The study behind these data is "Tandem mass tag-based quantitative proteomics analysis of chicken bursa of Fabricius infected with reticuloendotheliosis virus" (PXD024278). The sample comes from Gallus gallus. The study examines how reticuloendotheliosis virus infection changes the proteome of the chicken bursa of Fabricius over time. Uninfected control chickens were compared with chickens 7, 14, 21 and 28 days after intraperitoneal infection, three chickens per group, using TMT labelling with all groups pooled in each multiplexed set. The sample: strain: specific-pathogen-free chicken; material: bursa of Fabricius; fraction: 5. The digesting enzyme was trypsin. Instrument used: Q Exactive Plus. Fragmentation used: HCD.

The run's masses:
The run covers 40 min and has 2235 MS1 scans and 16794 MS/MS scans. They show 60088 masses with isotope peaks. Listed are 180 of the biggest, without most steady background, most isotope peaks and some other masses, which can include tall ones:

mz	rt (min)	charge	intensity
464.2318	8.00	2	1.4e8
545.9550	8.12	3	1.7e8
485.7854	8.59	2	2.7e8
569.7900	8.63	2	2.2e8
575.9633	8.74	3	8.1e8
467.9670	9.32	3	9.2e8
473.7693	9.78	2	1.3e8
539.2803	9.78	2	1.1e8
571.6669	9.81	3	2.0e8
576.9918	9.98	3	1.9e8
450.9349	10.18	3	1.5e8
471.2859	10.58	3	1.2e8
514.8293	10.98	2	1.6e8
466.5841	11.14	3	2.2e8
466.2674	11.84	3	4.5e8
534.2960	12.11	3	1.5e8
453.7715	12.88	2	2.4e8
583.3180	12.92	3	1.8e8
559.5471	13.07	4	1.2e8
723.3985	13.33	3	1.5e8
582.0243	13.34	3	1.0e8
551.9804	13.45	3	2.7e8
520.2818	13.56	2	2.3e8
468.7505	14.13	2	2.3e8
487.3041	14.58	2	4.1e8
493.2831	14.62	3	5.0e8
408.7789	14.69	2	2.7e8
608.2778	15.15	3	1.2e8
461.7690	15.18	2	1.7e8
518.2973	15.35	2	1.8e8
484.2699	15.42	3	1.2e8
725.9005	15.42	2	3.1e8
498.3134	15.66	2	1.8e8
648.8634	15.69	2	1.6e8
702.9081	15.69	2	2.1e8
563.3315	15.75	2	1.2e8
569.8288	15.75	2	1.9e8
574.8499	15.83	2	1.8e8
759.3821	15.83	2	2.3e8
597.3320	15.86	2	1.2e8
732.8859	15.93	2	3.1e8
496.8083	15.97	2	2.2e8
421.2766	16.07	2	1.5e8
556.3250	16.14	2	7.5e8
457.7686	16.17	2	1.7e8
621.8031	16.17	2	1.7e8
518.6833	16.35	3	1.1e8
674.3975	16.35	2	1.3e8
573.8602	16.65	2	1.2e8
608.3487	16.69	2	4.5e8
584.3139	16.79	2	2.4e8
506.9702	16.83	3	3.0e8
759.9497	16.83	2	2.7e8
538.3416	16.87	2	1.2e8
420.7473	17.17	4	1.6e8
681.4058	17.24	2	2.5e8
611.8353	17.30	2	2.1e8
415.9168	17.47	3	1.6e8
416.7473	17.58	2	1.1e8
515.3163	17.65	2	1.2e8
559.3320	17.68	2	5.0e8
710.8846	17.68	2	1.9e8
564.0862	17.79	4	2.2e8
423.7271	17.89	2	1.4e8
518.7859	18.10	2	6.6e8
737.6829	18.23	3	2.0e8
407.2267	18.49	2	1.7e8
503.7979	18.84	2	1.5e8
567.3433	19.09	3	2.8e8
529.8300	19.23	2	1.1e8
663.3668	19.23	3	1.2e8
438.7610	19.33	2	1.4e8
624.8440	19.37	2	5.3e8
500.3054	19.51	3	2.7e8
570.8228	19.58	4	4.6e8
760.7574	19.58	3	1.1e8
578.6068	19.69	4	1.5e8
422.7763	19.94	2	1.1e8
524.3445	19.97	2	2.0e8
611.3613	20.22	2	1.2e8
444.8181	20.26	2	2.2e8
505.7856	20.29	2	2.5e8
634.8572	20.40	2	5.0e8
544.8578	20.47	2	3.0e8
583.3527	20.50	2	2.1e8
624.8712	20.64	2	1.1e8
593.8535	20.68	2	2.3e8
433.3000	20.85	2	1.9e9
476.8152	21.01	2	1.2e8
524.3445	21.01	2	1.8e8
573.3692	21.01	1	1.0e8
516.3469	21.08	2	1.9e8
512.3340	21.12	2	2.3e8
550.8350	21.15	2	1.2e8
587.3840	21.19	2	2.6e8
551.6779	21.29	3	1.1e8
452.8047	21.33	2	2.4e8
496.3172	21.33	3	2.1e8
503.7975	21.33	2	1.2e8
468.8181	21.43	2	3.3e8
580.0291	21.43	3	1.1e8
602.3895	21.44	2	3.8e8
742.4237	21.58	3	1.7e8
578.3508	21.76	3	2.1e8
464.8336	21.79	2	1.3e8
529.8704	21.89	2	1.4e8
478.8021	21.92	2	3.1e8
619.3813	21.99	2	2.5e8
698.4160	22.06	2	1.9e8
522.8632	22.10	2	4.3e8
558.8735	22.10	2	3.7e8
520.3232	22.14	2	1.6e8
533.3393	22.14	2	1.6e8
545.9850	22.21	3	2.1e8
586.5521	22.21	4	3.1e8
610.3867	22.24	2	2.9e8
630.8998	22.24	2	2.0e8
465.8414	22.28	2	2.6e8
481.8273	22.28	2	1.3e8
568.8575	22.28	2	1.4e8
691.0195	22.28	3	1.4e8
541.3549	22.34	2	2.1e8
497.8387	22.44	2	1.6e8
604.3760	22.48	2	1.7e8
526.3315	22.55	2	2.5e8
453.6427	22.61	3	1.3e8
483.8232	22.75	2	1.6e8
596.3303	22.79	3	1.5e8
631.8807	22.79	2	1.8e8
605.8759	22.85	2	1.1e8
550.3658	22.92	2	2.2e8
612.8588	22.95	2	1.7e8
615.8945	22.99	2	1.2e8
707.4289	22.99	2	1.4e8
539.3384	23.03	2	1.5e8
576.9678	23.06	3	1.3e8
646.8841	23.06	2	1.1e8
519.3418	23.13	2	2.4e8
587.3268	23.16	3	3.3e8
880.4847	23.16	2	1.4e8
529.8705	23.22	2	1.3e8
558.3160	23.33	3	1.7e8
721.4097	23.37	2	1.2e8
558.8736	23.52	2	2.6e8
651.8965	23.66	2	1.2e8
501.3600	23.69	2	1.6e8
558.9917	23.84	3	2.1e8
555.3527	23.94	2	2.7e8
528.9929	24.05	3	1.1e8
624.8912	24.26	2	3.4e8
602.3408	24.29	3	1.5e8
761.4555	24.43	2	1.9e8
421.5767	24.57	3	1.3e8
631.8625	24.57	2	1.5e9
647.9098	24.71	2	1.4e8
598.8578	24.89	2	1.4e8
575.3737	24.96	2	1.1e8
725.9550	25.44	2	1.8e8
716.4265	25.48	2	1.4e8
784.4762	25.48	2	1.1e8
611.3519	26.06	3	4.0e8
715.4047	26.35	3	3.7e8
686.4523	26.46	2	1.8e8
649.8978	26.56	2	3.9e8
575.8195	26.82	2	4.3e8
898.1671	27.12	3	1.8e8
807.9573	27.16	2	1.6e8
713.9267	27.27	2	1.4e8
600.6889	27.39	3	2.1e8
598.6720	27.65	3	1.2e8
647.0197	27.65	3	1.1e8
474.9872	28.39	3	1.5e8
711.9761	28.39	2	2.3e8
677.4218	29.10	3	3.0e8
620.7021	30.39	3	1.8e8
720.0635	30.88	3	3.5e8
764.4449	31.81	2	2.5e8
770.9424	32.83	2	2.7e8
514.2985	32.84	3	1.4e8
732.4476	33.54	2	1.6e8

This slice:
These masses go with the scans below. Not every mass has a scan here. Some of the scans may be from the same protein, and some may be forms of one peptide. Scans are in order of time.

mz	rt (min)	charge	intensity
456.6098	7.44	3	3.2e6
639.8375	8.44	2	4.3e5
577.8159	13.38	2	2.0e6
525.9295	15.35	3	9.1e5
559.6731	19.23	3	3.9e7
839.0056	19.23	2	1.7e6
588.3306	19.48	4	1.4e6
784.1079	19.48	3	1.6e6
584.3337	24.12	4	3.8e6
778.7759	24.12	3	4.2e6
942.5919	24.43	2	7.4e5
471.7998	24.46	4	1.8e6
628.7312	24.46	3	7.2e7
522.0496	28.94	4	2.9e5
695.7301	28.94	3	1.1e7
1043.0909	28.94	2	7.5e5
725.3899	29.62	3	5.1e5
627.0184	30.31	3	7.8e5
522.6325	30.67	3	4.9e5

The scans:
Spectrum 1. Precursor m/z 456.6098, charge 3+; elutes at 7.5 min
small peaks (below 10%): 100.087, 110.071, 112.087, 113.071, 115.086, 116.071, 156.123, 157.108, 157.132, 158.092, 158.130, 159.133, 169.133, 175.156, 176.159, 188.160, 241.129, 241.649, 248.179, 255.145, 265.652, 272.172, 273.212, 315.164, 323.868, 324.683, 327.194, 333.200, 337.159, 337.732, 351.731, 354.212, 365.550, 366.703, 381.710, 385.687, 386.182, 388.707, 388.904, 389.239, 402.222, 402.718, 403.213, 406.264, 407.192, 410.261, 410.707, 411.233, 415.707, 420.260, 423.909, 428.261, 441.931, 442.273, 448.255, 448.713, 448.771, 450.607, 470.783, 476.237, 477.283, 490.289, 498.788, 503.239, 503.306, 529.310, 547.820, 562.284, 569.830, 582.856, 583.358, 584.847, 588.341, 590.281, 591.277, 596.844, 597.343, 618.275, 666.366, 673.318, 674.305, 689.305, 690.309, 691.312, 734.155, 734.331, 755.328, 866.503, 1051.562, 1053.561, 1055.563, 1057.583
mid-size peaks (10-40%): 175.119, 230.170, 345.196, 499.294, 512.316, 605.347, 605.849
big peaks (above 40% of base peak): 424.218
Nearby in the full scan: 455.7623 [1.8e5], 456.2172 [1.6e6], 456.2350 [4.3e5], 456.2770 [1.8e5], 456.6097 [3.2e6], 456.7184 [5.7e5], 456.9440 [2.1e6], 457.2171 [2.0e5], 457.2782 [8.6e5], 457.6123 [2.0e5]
Suggested sequence: [TMT6plex]-DK[TMT6plex]HTGPVR
Estimated probability: 0.99
Other contenders: nothing close
Matched peaks: {"y(1)": 175.119, "b(1)": 345.196, "y(7)^2+": 512.316, "b(5)^2+": 499.294, "intact tag": 230.170, "parent-H2O^3+": 450.607, "b(3)^2+": 420.260, "y(1)-NH3": 158.092, "imm(R-NH3)": 112.087, "y(5)": 529.310, "y(4)": 428.261, "y(6)": 666.366, "b(5)-H2O^2+": 490.289, "b(6)^2+": 547.820, "b(2)^2+": 351.731, "y(1)-H2O": 157.108, "y(4)-NH3": 411.233, "b(4)^2+": 470.783, "y(3)-NH3": 354.212, "imm(H)": 110.071, "y(7)-H2O^2+": 503.306, "y(6)-H2O^2+": 324.683}

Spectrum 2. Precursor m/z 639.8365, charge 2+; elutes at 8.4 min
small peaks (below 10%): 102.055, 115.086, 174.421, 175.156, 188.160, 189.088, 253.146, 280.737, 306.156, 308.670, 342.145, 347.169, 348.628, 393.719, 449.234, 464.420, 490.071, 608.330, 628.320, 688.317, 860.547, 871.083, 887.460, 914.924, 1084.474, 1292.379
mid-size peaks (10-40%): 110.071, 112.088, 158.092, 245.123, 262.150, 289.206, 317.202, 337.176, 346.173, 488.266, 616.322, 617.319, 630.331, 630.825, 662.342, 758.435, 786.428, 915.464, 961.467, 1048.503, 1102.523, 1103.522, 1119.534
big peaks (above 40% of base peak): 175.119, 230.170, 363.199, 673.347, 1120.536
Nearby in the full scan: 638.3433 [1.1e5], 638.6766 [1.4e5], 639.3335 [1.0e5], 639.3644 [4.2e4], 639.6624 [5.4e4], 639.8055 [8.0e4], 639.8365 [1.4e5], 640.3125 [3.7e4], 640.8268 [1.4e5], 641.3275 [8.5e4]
Suggested sequence: [TMT6plex]-SGNQGLETSR isolated at M+1
Estimated probability: 0.99
Other contenders: nothing close
Matched peaks: {"y(1)": 175.119, "intact tag": 230.170, "b(5)": 673.347, "y(3)": 363.199, "b(7)": 915.464, "parent-NH3^2+": 630.825, "parent-H2O^2+": 630.331, "b(6)": 786.428, "y(2)-NH3": 245.123, "y(1)-NH3": 158.092, "b(3)": 488.266, "b(4)": 616.322, "b(1)": 317.202, "a(6)": 758.435, "a(1)": 289.206, "y(9)": 961.467, "imm(R-NH3)": 112.088, "y(2)": 262.150, "y(6)": 662.342, "y(3)-NH3": 346.173, "imm(E)": 102.055, "internal TS": 189.088}

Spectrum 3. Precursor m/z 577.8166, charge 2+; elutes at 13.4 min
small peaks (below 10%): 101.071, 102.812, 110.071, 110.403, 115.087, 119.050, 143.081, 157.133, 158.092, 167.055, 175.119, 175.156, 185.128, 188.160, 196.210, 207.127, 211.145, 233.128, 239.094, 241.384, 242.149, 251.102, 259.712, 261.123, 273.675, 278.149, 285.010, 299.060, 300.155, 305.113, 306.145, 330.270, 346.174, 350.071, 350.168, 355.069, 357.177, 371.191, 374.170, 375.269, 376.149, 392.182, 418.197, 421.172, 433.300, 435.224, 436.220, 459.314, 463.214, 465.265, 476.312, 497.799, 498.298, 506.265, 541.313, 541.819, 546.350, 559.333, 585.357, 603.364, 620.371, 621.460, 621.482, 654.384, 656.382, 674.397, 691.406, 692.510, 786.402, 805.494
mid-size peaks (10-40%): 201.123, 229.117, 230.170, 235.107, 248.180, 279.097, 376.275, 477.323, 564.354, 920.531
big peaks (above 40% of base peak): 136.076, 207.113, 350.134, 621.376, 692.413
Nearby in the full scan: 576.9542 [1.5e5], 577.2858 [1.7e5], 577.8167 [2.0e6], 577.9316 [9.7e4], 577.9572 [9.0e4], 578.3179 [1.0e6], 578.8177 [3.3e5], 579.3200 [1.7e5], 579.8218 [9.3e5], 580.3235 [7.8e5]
Suggested sequence: AYDIAGSTK[TMT6plex]
Estimated probability: 0.99
Other contenders: nothing close
Matched peaks: {"y(4)": 621.376, "y(5)": 692.413, "b(3)": 350.134, "a(2)": 207.113, "imm(Y)": 136.076, "b(2)": 235.107, "internal YD": 279.097, "y(1)": 376.275, "intact tag": 230.170, "internal DI-CO": 201.123, "y(2)": 477.323, "y(3)": 564.354, "internal DI": 229.117, "y(7)": 920.531, "y(6)": 805.494, "internal DIA": 300.155, "y(4)-H2O": 603.364, "a(4)": 435.224, "y(5)-H2O": 674.397, "internal IA-CO": 157.133, "internal IA": 185.128, "internal YDI": 392.182, "internal YD-CO": 251.102, "y(3)-H2O": 546.350, "y(2)-H2O": 459.314, "b(4)": 463.214, "internal IAG": 242.149, "internal DIAG": 357.177}

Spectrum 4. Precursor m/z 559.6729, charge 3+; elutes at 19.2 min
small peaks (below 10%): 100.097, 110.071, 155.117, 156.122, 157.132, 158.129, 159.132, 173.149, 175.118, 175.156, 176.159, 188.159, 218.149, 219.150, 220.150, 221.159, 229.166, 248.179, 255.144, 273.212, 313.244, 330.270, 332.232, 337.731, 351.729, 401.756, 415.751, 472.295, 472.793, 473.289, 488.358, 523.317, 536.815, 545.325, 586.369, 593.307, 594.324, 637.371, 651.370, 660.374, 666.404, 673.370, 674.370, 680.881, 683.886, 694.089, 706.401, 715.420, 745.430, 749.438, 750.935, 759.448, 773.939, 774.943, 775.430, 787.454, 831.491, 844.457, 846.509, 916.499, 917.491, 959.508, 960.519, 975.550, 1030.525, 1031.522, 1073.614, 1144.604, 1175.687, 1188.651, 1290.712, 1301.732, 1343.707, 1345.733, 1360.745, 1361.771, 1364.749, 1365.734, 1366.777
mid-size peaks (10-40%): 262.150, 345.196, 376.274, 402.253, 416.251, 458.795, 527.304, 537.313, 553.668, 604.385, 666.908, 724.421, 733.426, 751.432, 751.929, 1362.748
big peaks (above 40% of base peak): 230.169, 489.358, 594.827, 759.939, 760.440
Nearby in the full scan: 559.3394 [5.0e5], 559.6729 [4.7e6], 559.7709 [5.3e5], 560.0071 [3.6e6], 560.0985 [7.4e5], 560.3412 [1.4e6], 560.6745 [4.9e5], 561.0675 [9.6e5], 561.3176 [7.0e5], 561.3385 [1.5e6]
Suggested sequence: [TMT6plex]-DK[TMT6plex]ELEDLK[TMT6plex]
Estimated probability: 0.99
Other contenders: nothing close
Matched peaks: {"b(6)^2+": 594.827, "intact tag": 230.169, "y(2)": 489.358, "b(3)^2+": 416.251, "y(7)^2+": 666.908, "y(1)": 376.274, "b(1)": 345.196, "b(5)^2+": 537.313, "y(4)": 733.426, "y(3)": 604.385, "parent-H2O^3+": 553.668, "b(4)^2+": 472.793, "y(5)": 846.509, "b(7)^2+": 651.370, "b(6)": 1188.651, "b(2)^2+": 351.729, "y(6)": 975.550, "y(4)-H2O": 715.420, "y(3)-H2O": 586.369, "b(7)": 1301.732, "b(3)": 831.491, "b(5)": 1073.614}

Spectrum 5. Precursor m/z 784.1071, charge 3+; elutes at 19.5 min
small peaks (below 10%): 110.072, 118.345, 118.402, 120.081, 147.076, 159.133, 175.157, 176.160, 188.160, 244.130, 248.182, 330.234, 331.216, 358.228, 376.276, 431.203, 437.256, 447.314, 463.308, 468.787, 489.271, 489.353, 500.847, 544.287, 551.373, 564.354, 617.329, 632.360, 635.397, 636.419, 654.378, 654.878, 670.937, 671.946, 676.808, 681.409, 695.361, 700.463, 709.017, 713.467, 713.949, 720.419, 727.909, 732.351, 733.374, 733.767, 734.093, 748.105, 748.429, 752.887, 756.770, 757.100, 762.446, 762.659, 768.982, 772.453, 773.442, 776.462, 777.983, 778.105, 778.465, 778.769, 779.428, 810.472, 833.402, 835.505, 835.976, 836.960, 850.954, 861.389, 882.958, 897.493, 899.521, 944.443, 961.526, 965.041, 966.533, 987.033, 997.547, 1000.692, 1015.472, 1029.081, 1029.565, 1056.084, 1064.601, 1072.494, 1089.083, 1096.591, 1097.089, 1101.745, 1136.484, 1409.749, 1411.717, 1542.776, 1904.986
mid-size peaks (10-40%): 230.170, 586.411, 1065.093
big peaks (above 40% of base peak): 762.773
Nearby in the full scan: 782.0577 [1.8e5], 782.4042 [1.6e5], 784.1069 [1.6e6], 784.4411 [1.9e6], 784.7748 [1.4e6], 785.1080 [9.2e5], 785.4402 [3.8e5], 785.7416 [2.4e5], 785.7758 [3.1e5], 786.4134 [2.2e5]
Suggested sequence: [TMT6plex]-QMQDEM[Oxidation]AGITGK[TMT6plex]PLK[TMT6plex]
Estimated probability: 0.99
Other contenders: nothing close
Matched peaks: {"parent-CH4SO^3+": 762.773, "intact tag": 230.170, "y(3)": 586.411, "b(4)": 732.351, "b(1)": 358.228, "y(1)": 376.276, "y(5)^2+": 500.847, "y(6)^2+": 551.373, "b(5)": 861.389, "b(2)": 489.271, "parent-H2O^3+": 778.105, "y(6)": 1101.745, "y(9)^2+": 671.946, "a(5)": 833.402, "y(8)^2+": 636.419, "b(12)^2+": 882.958, "y(5)": 1000.692, "a(1)": 330.234, "b(3)": 617.329, "b(7)-CH4SO": 1015.472, "b(8)-CH4SO": 1072.494, "y(2)": 489.353, "b(8)": 1136.484}

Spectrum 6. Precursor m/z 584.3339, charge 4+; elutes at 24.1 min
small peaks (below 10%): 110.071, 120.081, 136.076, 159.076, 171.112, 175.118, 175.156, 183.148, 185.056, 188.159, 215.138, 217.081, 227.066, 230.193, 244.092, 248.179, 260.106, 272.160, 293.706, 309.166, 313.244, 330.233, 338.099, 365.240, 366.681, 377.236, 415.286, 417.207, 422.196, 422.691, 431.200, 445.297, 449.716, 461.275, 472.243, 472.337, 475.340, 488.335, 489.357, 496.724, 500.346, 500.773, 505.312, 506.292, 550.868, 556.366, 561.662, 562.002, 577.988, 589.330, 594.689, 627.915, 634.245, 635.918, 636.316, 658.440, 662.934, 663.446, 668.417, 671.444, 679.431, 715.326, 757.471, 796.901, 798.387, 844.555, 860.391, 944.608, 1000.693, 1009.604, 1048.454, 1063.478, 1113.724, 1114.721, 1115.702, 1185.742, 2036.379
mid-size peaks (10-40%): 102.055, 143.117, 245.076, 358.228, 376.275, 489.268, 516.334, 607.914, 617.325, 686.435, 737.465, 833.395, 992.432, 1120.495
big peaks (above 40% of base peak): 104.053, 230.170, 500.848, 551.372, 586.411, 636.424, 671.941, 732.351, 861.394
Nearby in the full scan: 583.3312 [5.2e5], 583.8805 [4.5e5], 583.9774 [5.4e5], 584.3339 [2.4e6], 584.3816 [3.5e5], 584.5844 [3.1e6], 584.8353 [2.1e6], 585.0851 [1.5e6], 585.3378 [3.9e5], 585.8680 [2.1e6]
Compared with scan 5, this peptide measures about 15.99 Da lighter. Shared peaks include that scan's y(1), y(2), y(3), y(5), y(5)^2+, y(6)^2+, y(8)^2+ and y(9)^2+. Moved by the same mass: that scan's b(8) to 1120.495.
Suggested sequence: [TMT6plex]-QMQDEMAGITGK[TMT6plex]PLK[TMT6plex]
Estimated probability: 0.99
Other contenders: nothing close
Matched peaks: {"y(6)^2+": 551.372, "b(5)": 861.394, "y(8)^2+": 636.424, "y(3)": 586.411, "intact tag": 230.170, "y(5)^2+": 500.848, "b(4)": 732.351, "y(9)^2+": 671.941, "imm(M)": 104.053, "y(1)": 376.275, "b(2)": 489.268, "b(1)": 358.228, "b(3)": 617.325, "b(8)": 1120.495, "internal TGK[TMT6plex]": 516.334, "y(7)^2+": 607.914, "b(6)": 992.432, "imm(E)": 102.055, "internal DE": 245.076, "a(5)": 833.395, "y(10)^2+": 737.465, "internal GI-CO": 143.117, "y(2)": 489.357, "internal GK[TMT6plex]": 415.286, "a(1)": 330.233, "b(7)": 1063.478, "internal MQ": 260.106, "internal DE-H2O": 227.066, "internal QD": 244.092, "internal IT": 215.138, "internal GIT": 272.160, "b(4)-NH3": 715.326, "internal DE-CO": 217.081, "a(2)": 461.275, "internal GI": 171.112, "y(3)^2+": 293.706, "y(5)": 1000.693, "y(4)^2+": 472.337, "b(2)-NH3": 472.243, "y(8)-NH3^2+": 627.915, "a(3)": 589.330, "y(9)-H2O^2+": 662.934, "internal TG": 159.076}

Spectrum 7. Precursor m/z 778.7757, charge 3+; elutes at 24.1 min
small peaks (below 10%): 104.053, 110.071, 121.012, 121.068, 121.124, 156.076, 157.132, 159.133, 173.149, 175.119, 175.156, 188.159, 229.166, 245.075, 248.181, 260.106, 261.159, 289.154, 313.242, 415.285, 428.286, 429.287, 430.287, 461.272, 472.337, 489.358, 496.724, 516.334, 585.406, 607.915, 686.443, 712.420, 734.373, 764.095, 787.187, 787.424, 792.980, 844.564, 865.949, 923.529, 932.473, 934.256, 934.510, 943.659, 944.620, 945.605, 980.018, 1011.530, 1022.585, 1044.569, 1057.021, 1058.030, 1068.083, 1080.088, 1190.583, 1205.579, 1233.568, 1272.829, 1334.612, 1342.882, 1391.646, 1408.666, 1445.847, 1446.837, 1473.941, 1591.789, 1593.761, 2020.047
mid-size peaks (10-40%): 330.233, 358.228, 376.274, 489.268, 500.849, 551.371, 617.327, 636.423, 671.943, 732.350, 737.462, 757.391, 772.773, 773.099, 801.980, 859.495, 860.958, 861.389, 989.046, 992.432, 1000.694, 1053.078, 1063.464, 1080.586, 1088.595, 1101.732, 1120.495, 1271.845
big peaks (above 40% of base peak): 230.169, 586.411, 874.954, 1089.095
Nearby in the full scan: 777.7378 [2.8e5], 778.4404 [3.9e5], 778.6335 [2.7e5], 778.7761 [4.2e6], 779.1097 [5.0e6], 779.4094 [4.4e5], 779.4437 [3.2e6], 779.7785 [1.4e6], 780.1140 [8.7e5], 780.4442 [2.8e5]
The same neutral mass as scan 6, at another charge and at about the same time. Recurring here: that scan's y(4)^2+, y(5), y(5)^2+, y(6)^2+, y(7)^2+, y(8)^2+, y(9)^2+ and y(10)^2+.
Suggested sequence: [TMT6plex]-QMQDEMAGITGK[TMT6plex]PLK[TMT6plex]
Estimated probability: 0.99
Other contenders: nothing close
Matched peaks: {"intact tag": 230.169, "y(3)": 586.411, "b(12)^2+": 874.954, "b(1)": 358.228, "b(4)": 732.350, "y(1)": 376.274, "y(6)^2+": 551.371, "b(5)": 861.389, "parent-NH3^3+": 773.099, "b(8)": 1120.495, "y(6)": 1101.732, "y(14)^2+": 989.046, "y(11)^2+": 801.980, "y(5)^2+": 500.849, "b(2)": 489.268, "b(6)": 992.432, "y(9)^2+": 671.943, "a(1)": 330.233, "parent-H2O^3+": 772.773, "y(5)": 1000.694, "y(12)^2+": 859.495, "y(8)^2+": 636.423, "y(10)^2+": 737.462, "y(8)": 1271.845, "b(7)": 1063.464, "b(3)": 617.327, "y(13)^2+": 923.529, "b(9)": 1233.568, "imm(M)": 104.053, "y(7)^2+": 607.915, "y(2)": 489.358, "y(4)^2+": 472.337, "b(11)": 1391.646, "y(9)": 1342.882, "a(2)": 461.272, "b(10)": 1334.612, "b(14)^2+": 980.018, "internal TGK[TMT6plex]": 516.334, "y(11)-H2O^2+": 792.980, "y(4)": 943.659, "a(9)": 1205.579, "internal GK[TMT6plex]": 415.285, "internal MQ": 260.106, "internal DE": 245.075, "b(12)-H2O^2+": 865.949}

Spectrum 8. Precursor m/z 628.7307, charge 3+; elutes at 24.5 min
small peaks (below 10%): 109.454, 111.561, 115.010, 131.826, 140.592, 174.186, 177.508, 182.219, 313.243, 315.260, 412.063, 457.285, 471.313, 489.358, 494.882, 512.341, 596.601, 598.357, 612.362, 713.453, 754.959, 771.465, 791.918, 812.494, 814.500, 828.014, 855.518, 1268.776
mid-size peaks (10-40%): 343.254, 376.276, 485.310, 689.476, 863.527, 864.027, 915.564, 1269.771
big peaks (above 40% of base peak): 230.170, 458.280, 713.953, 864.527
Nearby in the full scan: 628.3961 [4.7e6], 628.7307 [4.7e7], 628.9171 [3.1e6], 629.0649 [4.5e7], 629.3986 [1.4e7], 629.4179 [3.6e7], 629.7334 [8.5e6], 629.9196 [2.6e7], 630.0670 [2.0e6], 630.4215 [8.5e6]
Suggested sequence: [TMT6plex]-IDPGK[TMT6plex]PESILK[TMT6plex]
Estimated probability: 0.99
Other contenders: nothing close
Matched peaks: {"y(9)^2+": 713.953, "b(2)": 458.280, "intact tag": 230.170, "y(6)": 915.564, "b(5)^2+": 485.310, "y(1)": 376.276, "b(1)": 343.254, "y(4)": 689.476, "a(1)": 315.260, "y(10)^2+": 771.465, "y(2)": 489.358, "b(7)^2+": 598.357, "b(10)^2+": 754.959, "internal PGK[TMT6plex]": 512.341}

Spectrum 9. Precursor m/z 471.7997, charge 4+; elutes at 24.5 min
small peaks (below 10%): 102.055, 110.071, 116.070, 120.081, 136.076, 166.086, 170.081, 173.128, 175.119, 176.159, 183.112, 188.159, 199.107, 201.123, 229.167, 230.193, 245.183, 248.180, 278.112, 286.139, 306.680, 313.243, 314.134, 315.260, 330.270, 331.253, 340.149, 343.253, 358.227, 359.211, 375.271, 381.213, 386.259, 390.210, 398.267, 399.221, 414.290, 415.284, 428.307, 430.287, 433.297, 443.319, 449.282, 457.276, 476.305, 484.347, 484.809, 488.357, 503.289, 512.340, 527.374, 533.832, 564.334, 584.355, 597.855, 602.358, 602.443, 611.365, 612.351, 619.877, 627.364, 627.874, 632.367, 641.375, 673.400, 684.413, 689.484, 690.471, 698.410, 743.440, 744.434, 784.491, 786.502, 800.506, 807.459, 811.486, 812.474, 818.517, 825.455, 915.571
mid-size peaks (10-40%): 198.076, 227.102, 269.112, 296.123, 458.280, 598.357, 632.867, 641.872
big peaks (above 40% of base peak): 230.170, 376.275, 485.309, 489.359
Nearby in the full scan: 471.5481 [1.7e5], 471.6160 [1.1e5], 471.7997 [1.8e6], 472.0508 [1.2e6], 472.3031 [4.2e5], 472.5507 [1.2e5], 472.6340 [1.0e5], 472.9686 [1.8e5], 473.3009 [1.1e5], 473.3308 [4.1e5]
The same neutral mass as scan 8, in a different charge state and at about the same time. Shared peaks include scan 8's b(1), b(2), b(5)^2+, b(7)^2+, y(1), y(2) and y(6).
Suggested sequence: [TMT6plex]-IDPGK[TMT6plex]PESILK[TMT6plex]
Estimated probability: 0.99
Other contenders: nothing close
Matched peaks: {"b(5)^2+": 485.309, "y(2)": 489.359, "y(1)": 376.275, "intact tag": 230.170, "b(2)": 458.280, "b(8)^2+": 641.872, "b(8)-H2O^2+": 632.867, "b(7)^2+": 598.357, "internal PE": 227.102, "internal PES-H2O": 296.123, "internal PE-CO": 199.107, "internal PES": 314.134, "b(1)": 343.253, "internal PGK[TMT6plex]": 512.340, "b(9)^2+": 698.410, "internal SI-CO": 173.128, "a(4)": 584.355, "a(1)": 315.260, "y(3)": 602.443, "y(2)^2+": 245.183, "internal DPGK[TMT6plex]": 627.364, "b(4)": 612.351, "y(5)": 818.517, "y(6)-H2O^2+": 449.282, "y(5)-H2O": 800.506, "imm(E)": 102.055, "internal SI": 201.123, "internal GK[TMT6plex]": 415.284, "b(6)^2+": 533.832, "a(2)": 430.287, "y(9)^3+": 476.305, "y(6)": 915.571, "internal SI-H2O": 183.112}

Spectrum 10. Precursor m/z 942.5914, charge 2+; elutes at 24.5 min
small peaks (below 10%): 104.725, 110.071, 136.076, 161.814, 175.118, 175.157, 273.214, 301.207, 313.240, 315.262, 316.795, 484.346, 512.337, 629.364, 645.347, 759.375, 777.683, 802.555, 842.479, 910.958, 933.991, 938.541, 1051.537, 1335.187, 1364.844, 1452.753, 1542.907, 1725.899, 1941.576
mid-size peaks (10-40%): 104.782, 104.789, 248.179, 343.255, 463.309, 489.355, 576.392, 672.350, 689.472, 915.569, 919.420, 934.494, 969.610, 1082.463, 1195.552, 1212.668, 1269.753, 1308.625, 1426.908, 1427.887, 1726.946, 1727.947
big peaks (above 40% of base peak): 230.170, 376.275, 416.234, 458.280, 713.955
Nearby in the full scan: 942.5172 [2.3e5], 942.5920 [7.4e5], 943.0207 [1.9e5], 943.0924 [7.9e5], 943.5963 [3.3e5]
Same neutral mass as scan 9, in a different charge state and at about the same time. Shared peaks include scan 9's b(1), b(2), y(1), y(2) and y(6).
Suggested sequence: [TMT6plex]-IDPGK[TMT6plex]PESILK[TMT6plex]
Estimated probability: 0.98
Other contenders: nothing close
Matched peaks: {"intact tag": 230.170, "y(9)^2+": 713.955, "b(2)": 458.280, "y(1)": 376.275, "y(6)": 915.569, "y(9)": 1426.908, "y(4)": 689.472, "y(2)": 489.355, "b(5)": 969.610, "b(1)": 343.255, "a(1)": 315.262, "internal PGK[TMT6plex]": 512.337}

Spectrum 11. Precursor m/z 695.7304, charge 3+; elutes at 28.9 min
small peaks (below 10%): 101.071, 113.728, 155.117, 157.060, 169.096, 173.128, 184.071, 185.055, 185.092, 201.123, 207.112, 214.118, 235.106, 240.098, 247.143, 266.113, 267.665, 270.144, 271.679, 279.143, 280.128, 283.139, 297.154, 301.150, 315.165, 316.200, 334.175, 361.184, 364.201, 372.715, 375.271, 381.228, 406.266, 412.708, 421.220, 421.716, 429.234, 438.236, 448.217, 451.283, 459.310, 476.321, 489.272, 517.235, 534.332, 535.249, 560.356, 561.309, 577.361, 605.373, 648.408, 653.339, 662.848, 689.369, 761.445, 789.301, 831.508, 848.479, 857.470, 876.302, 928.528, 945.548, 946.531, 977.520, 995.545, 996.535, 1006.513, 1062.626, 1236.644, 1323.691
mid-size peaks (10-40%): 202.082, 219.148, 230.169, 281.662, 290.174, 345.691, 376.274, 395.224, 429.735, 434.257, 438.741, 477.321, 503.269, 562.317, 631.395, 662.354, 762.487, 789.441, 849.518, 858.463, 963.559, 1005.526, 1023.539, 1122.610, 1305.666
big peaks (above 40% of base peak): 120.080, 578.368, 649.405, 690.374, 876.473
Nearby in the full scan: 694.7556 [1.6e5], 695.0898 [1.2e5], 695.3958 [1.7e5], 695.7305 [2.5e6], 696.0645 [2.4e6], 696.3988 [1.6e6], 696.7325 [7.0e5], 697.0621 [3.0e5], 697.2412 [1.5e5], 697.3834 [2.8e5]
Suggested sequence: [TMT6plex]-GFQQVSFVNSIATTK[TMT6plex]
Estimated probability: 0.99
Other contenders: nothing close
Matched peaks: {"y(4)": 649.405, "imm(F)": 120.080, "y(3)": 578.368, "b(4)": 690.374, "b(6)": 876.473, "b(6)-H2O": 858.463, "y(1)": 376.274, "b(7)": 1023.539, "y(2)": 477.321, "b(5)": 789.441, "b(3)": 562.317, "intact tag": 230.169, "b(8)": 1122.610, "y(4)-H2O": 631.395, "b(7)-H2O": 1005.526, "b(2)": 434.257, "internal NS": 202.082, "y(5)": 762.487, "y(7)": 963.559, "y(6)": 849.518, "b(10)-H2O": 1305.666, "internal FV-CO": 219.148, "a(5)": 761.445, "internal VNS-H2O": 283.139, "a(7)": 995.545, "internal SF": 235.106, "internal QVS-H2O": 297.154, "internal SF-CO": 207.112, "imm(Q)": 101.071, "internal VN": 214.118, "internal VNS": 301.150, "internal SI-CO": 173.128, "internal NS-H2O": 184.071, "b(9)": 1236.644, "y(7)-H2O": 945.548, "internal QVS": 315.165, "internal FV": 247.143, "internal VSF": 334.175, "y(7)-NH3": 946.531, "internal SI": 201.123, "y(2)-H2O": 459.310, "internal FVN": 361.184, "internal SFVN": 448.217, "y(4)-H2O^2+": 316.200, "y(8)": 1062.626, "b(7)-NH3": 1006.513, "b(10)": 1323.691, "y(3)-H2O": 560.356, "y(6)-H2O": 831.508, "a(2)": 406.266, "a(6)": 848.479}

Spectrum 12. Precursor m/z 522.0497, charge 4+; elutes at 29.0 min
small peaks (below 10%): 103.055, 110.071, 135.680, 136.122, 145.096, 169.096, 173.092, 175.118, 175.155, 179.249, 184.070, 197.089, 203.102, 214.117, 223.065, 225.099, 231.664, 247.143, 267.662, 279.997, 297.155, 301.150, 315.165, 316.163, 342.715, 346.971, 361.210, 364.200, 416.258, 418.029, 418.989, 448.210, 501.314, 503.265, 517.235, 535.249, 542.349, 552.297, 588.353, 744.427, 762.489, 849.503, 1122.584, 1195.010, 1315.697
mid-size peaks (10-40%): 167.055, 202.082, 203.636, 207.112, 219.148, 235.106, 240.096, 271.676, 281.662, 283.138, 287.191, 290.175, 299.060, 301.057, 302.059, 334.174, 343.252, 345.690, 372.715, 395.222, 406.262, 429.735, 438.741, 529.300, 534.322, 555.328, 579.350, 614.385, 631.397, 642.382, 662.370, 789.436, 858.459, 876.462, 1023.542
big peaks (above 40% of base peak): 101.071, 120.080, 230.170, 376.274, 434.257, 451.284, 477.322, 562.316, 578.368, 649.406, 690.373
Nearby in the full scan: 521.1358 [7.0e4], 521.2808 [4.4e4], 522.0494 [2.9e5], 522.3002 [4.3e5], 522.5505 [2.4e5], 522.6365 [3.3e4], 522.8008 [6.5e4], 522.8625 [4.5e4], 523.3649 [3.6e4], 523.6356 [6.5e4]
The same neutral mass as scan 11, in a different charge state and at about the same time. Shared peaks include that scan's b(4), b(5), b(7), y(1), y(2), y(3), y(4) and y(5).
Suggested sequence: [TMT6plex]-GFQQVSFVNSIATTK[TMT6plex]
Estimated probability: 0.99
Other contenders: nothing close
Matched peaks: {"imm(F)": 120.080, "y(4)": 649.406, "b(3)": 562.316, "y(1)": 376.274, "b(4)": 690.373, "b(2)": 434.257, "y(2)": 477.322, "intact tag": 230.170, "y(3)": 578.368, "imm(Q)": 101.071, "internal SF-CO": 207.112, "y(4)-H2O": 631.397, "internal NS": 202.082, "internal SF": 235.106, "b(5)": 789.436, "b(7)": 1023.542, "internal FV-CO": 219.148, "a(2)": 406.262, "b(6)-H2O": 858.459, "b(1)": 287.191, "internal VNS-H2O": 283.138, "internal VSF": 334.174, "a(3)": 534.322, "internal VNS": 301.150, "internal VN": 214.117, "y(6)-H2O^2+": 416.258, "internal NS-H2O": 184.070, "internal VSF-H2O": 316.163, "internal QVS": 315.165, "y(5)": 762.489, "internal FV": 247.143, "internal AT": 173.092, "internal TT": 203.102, "internal AT-CO": 145.096, "internal QVS-H2O": 297.155}

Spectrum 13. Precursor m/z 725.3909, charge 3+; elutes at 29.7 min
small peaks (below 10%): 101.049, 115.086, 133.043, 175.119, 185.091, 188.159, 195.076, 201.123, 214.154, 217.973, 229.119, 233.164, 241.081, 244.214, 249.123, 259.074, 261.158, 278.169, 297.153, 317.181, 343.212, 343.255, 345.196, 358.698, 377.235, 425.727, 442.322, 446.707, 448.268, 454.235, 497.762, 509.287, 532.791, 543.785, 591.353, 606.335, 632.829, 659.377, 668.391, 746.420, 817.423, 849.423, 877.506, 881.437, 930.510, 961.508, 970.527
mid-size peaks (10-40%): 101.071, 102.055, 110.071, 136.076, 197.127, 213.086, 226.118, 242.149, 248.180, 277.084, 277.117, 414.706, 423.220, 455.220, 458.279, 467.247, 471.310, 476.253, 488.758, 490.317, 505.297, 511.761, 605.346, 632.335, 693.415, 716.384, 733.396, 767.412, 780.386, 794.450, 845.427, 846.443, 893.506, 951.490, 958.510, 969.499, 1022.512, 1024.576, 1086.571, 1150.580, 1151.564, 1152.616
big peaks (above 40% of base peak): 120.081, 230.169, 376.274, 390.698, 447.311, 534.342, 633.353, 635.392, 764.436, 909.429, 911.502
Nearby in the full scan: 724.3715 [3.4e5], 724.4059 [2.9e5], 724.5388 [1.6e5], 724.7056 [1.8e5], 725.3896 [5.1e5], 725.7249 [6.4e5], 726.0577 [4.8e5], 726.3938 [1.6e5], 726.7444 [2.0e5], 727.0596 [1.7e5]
Suggested sequence: [TMT6plex]-FAGQM[Oxidation]EIQLFETSAK[TMT6plex]
Estimated probability: 0.99
Other contenders: nothing close
Matched peaks: {"y(1)": 376.274, "intact tag": 230.169, "b(6)": 909.429, "y(2)": 447.311, "b(4)": 633.353, "y(4)": 635.392, "y(3)": 534.342, "imm(F)": 120.081, "y(5)": 764.436, "y(6)": 911.502, "b(7)": 1022.512, "b(6)-CH4SO": 845.427, "b(3)": 505.297, "b(8)": 1150.580, "b(5)": 780.386, "imm(Q)": 101.071, "b(5)-CH4SO": 716.384, "y(7)": 1024.576, "b(8)-CH4SO": 1086.571, "b(7)-CH4SO": 958.510, "imm(E)": 102.055, "y(6)-H2O": 893.506, "b(1)": 377.235, "b(2)": 448.268, "y(5)-H2O": 746.420, "a(6)": 881.437}

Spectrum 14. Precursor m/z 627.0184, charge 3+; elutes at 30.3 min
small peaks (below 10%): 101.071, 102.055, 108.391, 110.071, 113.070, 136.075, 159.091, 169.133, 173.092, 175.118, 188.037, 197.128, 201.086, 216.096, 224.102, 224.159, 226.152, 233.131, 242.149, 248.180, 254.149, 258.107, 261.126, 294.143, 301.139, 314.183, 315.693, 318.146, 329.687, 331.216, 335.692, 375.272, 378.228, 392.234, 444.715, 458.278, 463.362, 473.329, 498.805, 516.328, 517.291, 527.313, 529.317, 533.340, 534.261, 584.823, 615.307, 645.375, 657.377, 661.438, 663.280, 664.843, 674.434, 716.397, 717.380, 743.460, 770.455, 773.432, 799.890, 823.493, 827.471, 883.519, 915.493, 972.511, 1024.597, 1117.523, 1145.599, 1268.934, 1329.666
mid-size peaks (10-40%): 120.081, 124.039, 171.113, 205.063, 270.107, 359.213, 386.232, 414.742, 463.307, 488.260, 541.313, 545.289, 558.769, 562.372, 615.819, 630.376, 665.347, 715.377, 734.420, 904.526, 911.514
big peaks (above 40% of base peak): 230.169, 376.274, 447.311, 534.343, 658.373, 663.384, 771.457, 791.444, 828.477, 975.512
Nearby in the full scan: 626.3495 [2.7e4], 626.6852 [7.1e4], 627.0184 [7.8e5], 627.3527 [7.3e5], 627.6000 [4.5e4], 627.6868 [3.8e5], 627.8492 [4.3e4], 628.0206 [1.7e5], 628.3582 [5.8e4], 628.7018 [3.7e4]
Suggested sequence: [TMT6plex]-EWLIGM[Oxidation]LGAESAK[TMT6plex]
Estimated probability: 0.99
Other contenders: nothing close
Matched peaks: {"b(5)": 828.477, "y(1)": 376.274, "y(3)": 534.343, "b(3)": 658.373, "y(2)": 447.311, "b(4)": 771.457, "intact tag": 230.169, "b(6)": 975.512, "y(6)": 791.444, "y(4)": 663.384, "b(2)": 545.289, "y(5)": 734.420, "internal GM[Oxidation]": 205.063, "b(1)": 359.213, "b(6)-CH4SO": 911.514, "a(3)": 630.376, "internal IG": 171.113, "y(7)": 904.526, "imm(E)": 102.055, "y(4)-H2O": 645.375, "internal IGM[Oxidation]": 318.146, "internal AE": 201.086, "y(6)-H2O": 773.432, "internal LGA": 242.149, "a(4)": 743.460, "y(2)^2+": 224.159, "internal GAE": 258.107, "a(1)": 331.216, "internal M[Oxidation]L-CO": 233.131, "internal AE-CO": 173.092, "imm(W)": 159.091, "b(7)-CH4SO": 1024.597, "y(3)-H2O": 516.328, "internal M[Oxidation]L": 261.126, "a(2)": 517.291}

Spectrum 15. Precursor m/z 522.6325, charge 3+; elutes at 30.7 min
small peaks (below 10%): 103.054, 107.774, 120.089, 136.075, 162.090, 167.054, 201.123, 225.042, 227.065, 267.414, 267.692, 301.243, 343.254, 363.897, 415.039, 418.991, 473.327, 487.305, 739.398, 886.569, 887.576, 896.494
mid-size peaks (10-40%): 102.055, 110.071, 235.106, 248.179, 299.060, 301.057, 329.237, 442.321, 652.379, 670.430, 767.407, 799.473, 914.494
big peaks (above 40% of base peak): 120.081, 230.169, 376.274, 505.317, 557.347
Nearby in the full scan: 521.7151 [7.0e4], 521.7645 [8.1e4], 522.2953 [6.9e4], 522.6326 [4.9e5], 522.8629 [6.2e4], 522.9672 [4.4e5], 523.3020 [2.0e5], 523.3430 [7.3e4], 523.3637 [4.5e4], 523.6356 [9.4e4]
Suggested sequence: [TMT6plex]-VLDLEDFEK[TMT6plex]
Estimated probability: 0.99
Other contenders: nothing close
Matched peaks: {"imm(F)": 120.081, "b(3)": 557.347, "y(1)": 376.274, "y(2)": 505.317, "intact tag": 230.169, "b(6)": 914.494, "b(4)": 670.430, "imm(E)": 102.055, "y(4)": 767.407, "b(1)": 329.237, "y(3)": 652.379, "b(5)": 799.473, "b(2)": 442.321, "y(2)-H2O": 487.305, "a(1)": 301.243, "b(6)-H2O": 896.494}

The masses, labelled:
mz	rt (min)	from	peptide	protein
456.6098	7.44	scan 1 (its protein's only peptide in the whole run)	[TMT6plex]-DK[TMT6plex]HTGPVR	SEC31A (rests on one peptide)
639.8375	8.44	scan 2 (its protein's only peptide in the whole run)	[TMT6plex]-SGNQGLETSR isolated at M+1	DAAM2 (rests on one peptide)
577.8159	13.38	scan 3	AYDIAGSTK[TMT6plex]	TOP2A
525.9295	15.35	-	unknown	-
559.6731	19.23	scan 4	[TMT6plex]-DK[TMT6plex]ELEDLK[TMT6plex]	TOP2A
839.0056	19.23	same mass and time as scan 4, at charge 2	[TMT6plex]-DK[TMT6plex]ELEDLK[TMT6plex]	TOP2A
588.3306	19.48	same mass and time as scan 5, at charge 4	[TMT6plex]-QMQDEM[Oxidation]AGITGK[TMT6plex]PLK[TMT6plex]	TOP2A
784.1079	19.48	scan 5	[TMT6plex]-QMQDEM[Oxidation]AGITGK[TMT6plex]PLK[TMT6plex]	TOP2A
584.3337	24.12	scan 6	[TMT6plex]-QMQDEMAGITGK[TMT6plex]PLK[TMT6plex]	TOP2A
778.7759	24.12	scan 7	[TMT6plex]-QMQDEMAGITGK[TMT6plex]PLK[TMT6plex]	TOP2A
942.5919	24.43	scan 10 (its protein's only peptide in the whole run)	[TMT6plex]-IDPGK[TMT6plex]PESILK[TMT6plex]	mesd (rests on one peptide)
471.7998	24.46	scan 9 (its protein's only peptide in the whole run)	[TMT6plex]-IDPGK[TMT6plex]PESILK[TMT6plex]	mesd (rests on one peptide)
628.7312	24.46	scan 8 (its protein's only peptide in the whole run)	[TMT6plex]-IDPGK[TMT6plex]PESILK[TMT6plex]	mesd (rests on one peptide)
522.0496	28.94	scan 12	[TMT6plex]-GFQQVSFVNSIATTK[TMT6plex]	TOP2A
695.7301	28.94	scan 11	[TMT6plex]-GFQQVSFVNSIATTK[TMT6plex]	TOP2A
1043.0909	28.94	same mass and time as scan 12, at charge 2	[TMT6plex]-GFQQVSFVNSIATTK[TMT6plex]	TOP2A
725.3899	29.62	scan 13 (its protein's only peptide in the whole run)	[TMT6plex]-FAGQM[Oxidation]EIQLFETSAK[TMT6plex]	RAB35 (rests on one peptide)
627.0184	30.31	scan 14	[TMT6plex]-EWLIGM[Oxidation]LGAESAK[TMT6plex]	TOP2A
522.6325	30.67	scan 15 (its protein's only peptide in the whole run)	[TMT6plex]-VLDLEDFEK[TMT6plex]	DAAM2 (rests on one peptide)

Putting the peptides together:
- Scans 2 and 15: 2 peptides of Disheveled-associated activator of morphogenesis 2 (DAAM2, A0A1D5P556). These scans cover residues 644-652 and 1057-1066 of its 1075 residues.
- Scans 3, 4, 5, 6, 7, 11, 12 and 14: 5 peptides of DNA topoisomerase 2-alpha (TOP2A, O42130). These scans cover residues 244-252, 308-322, 1036-1048, 1144-1151 and 1177-1191 of its 1553 residues.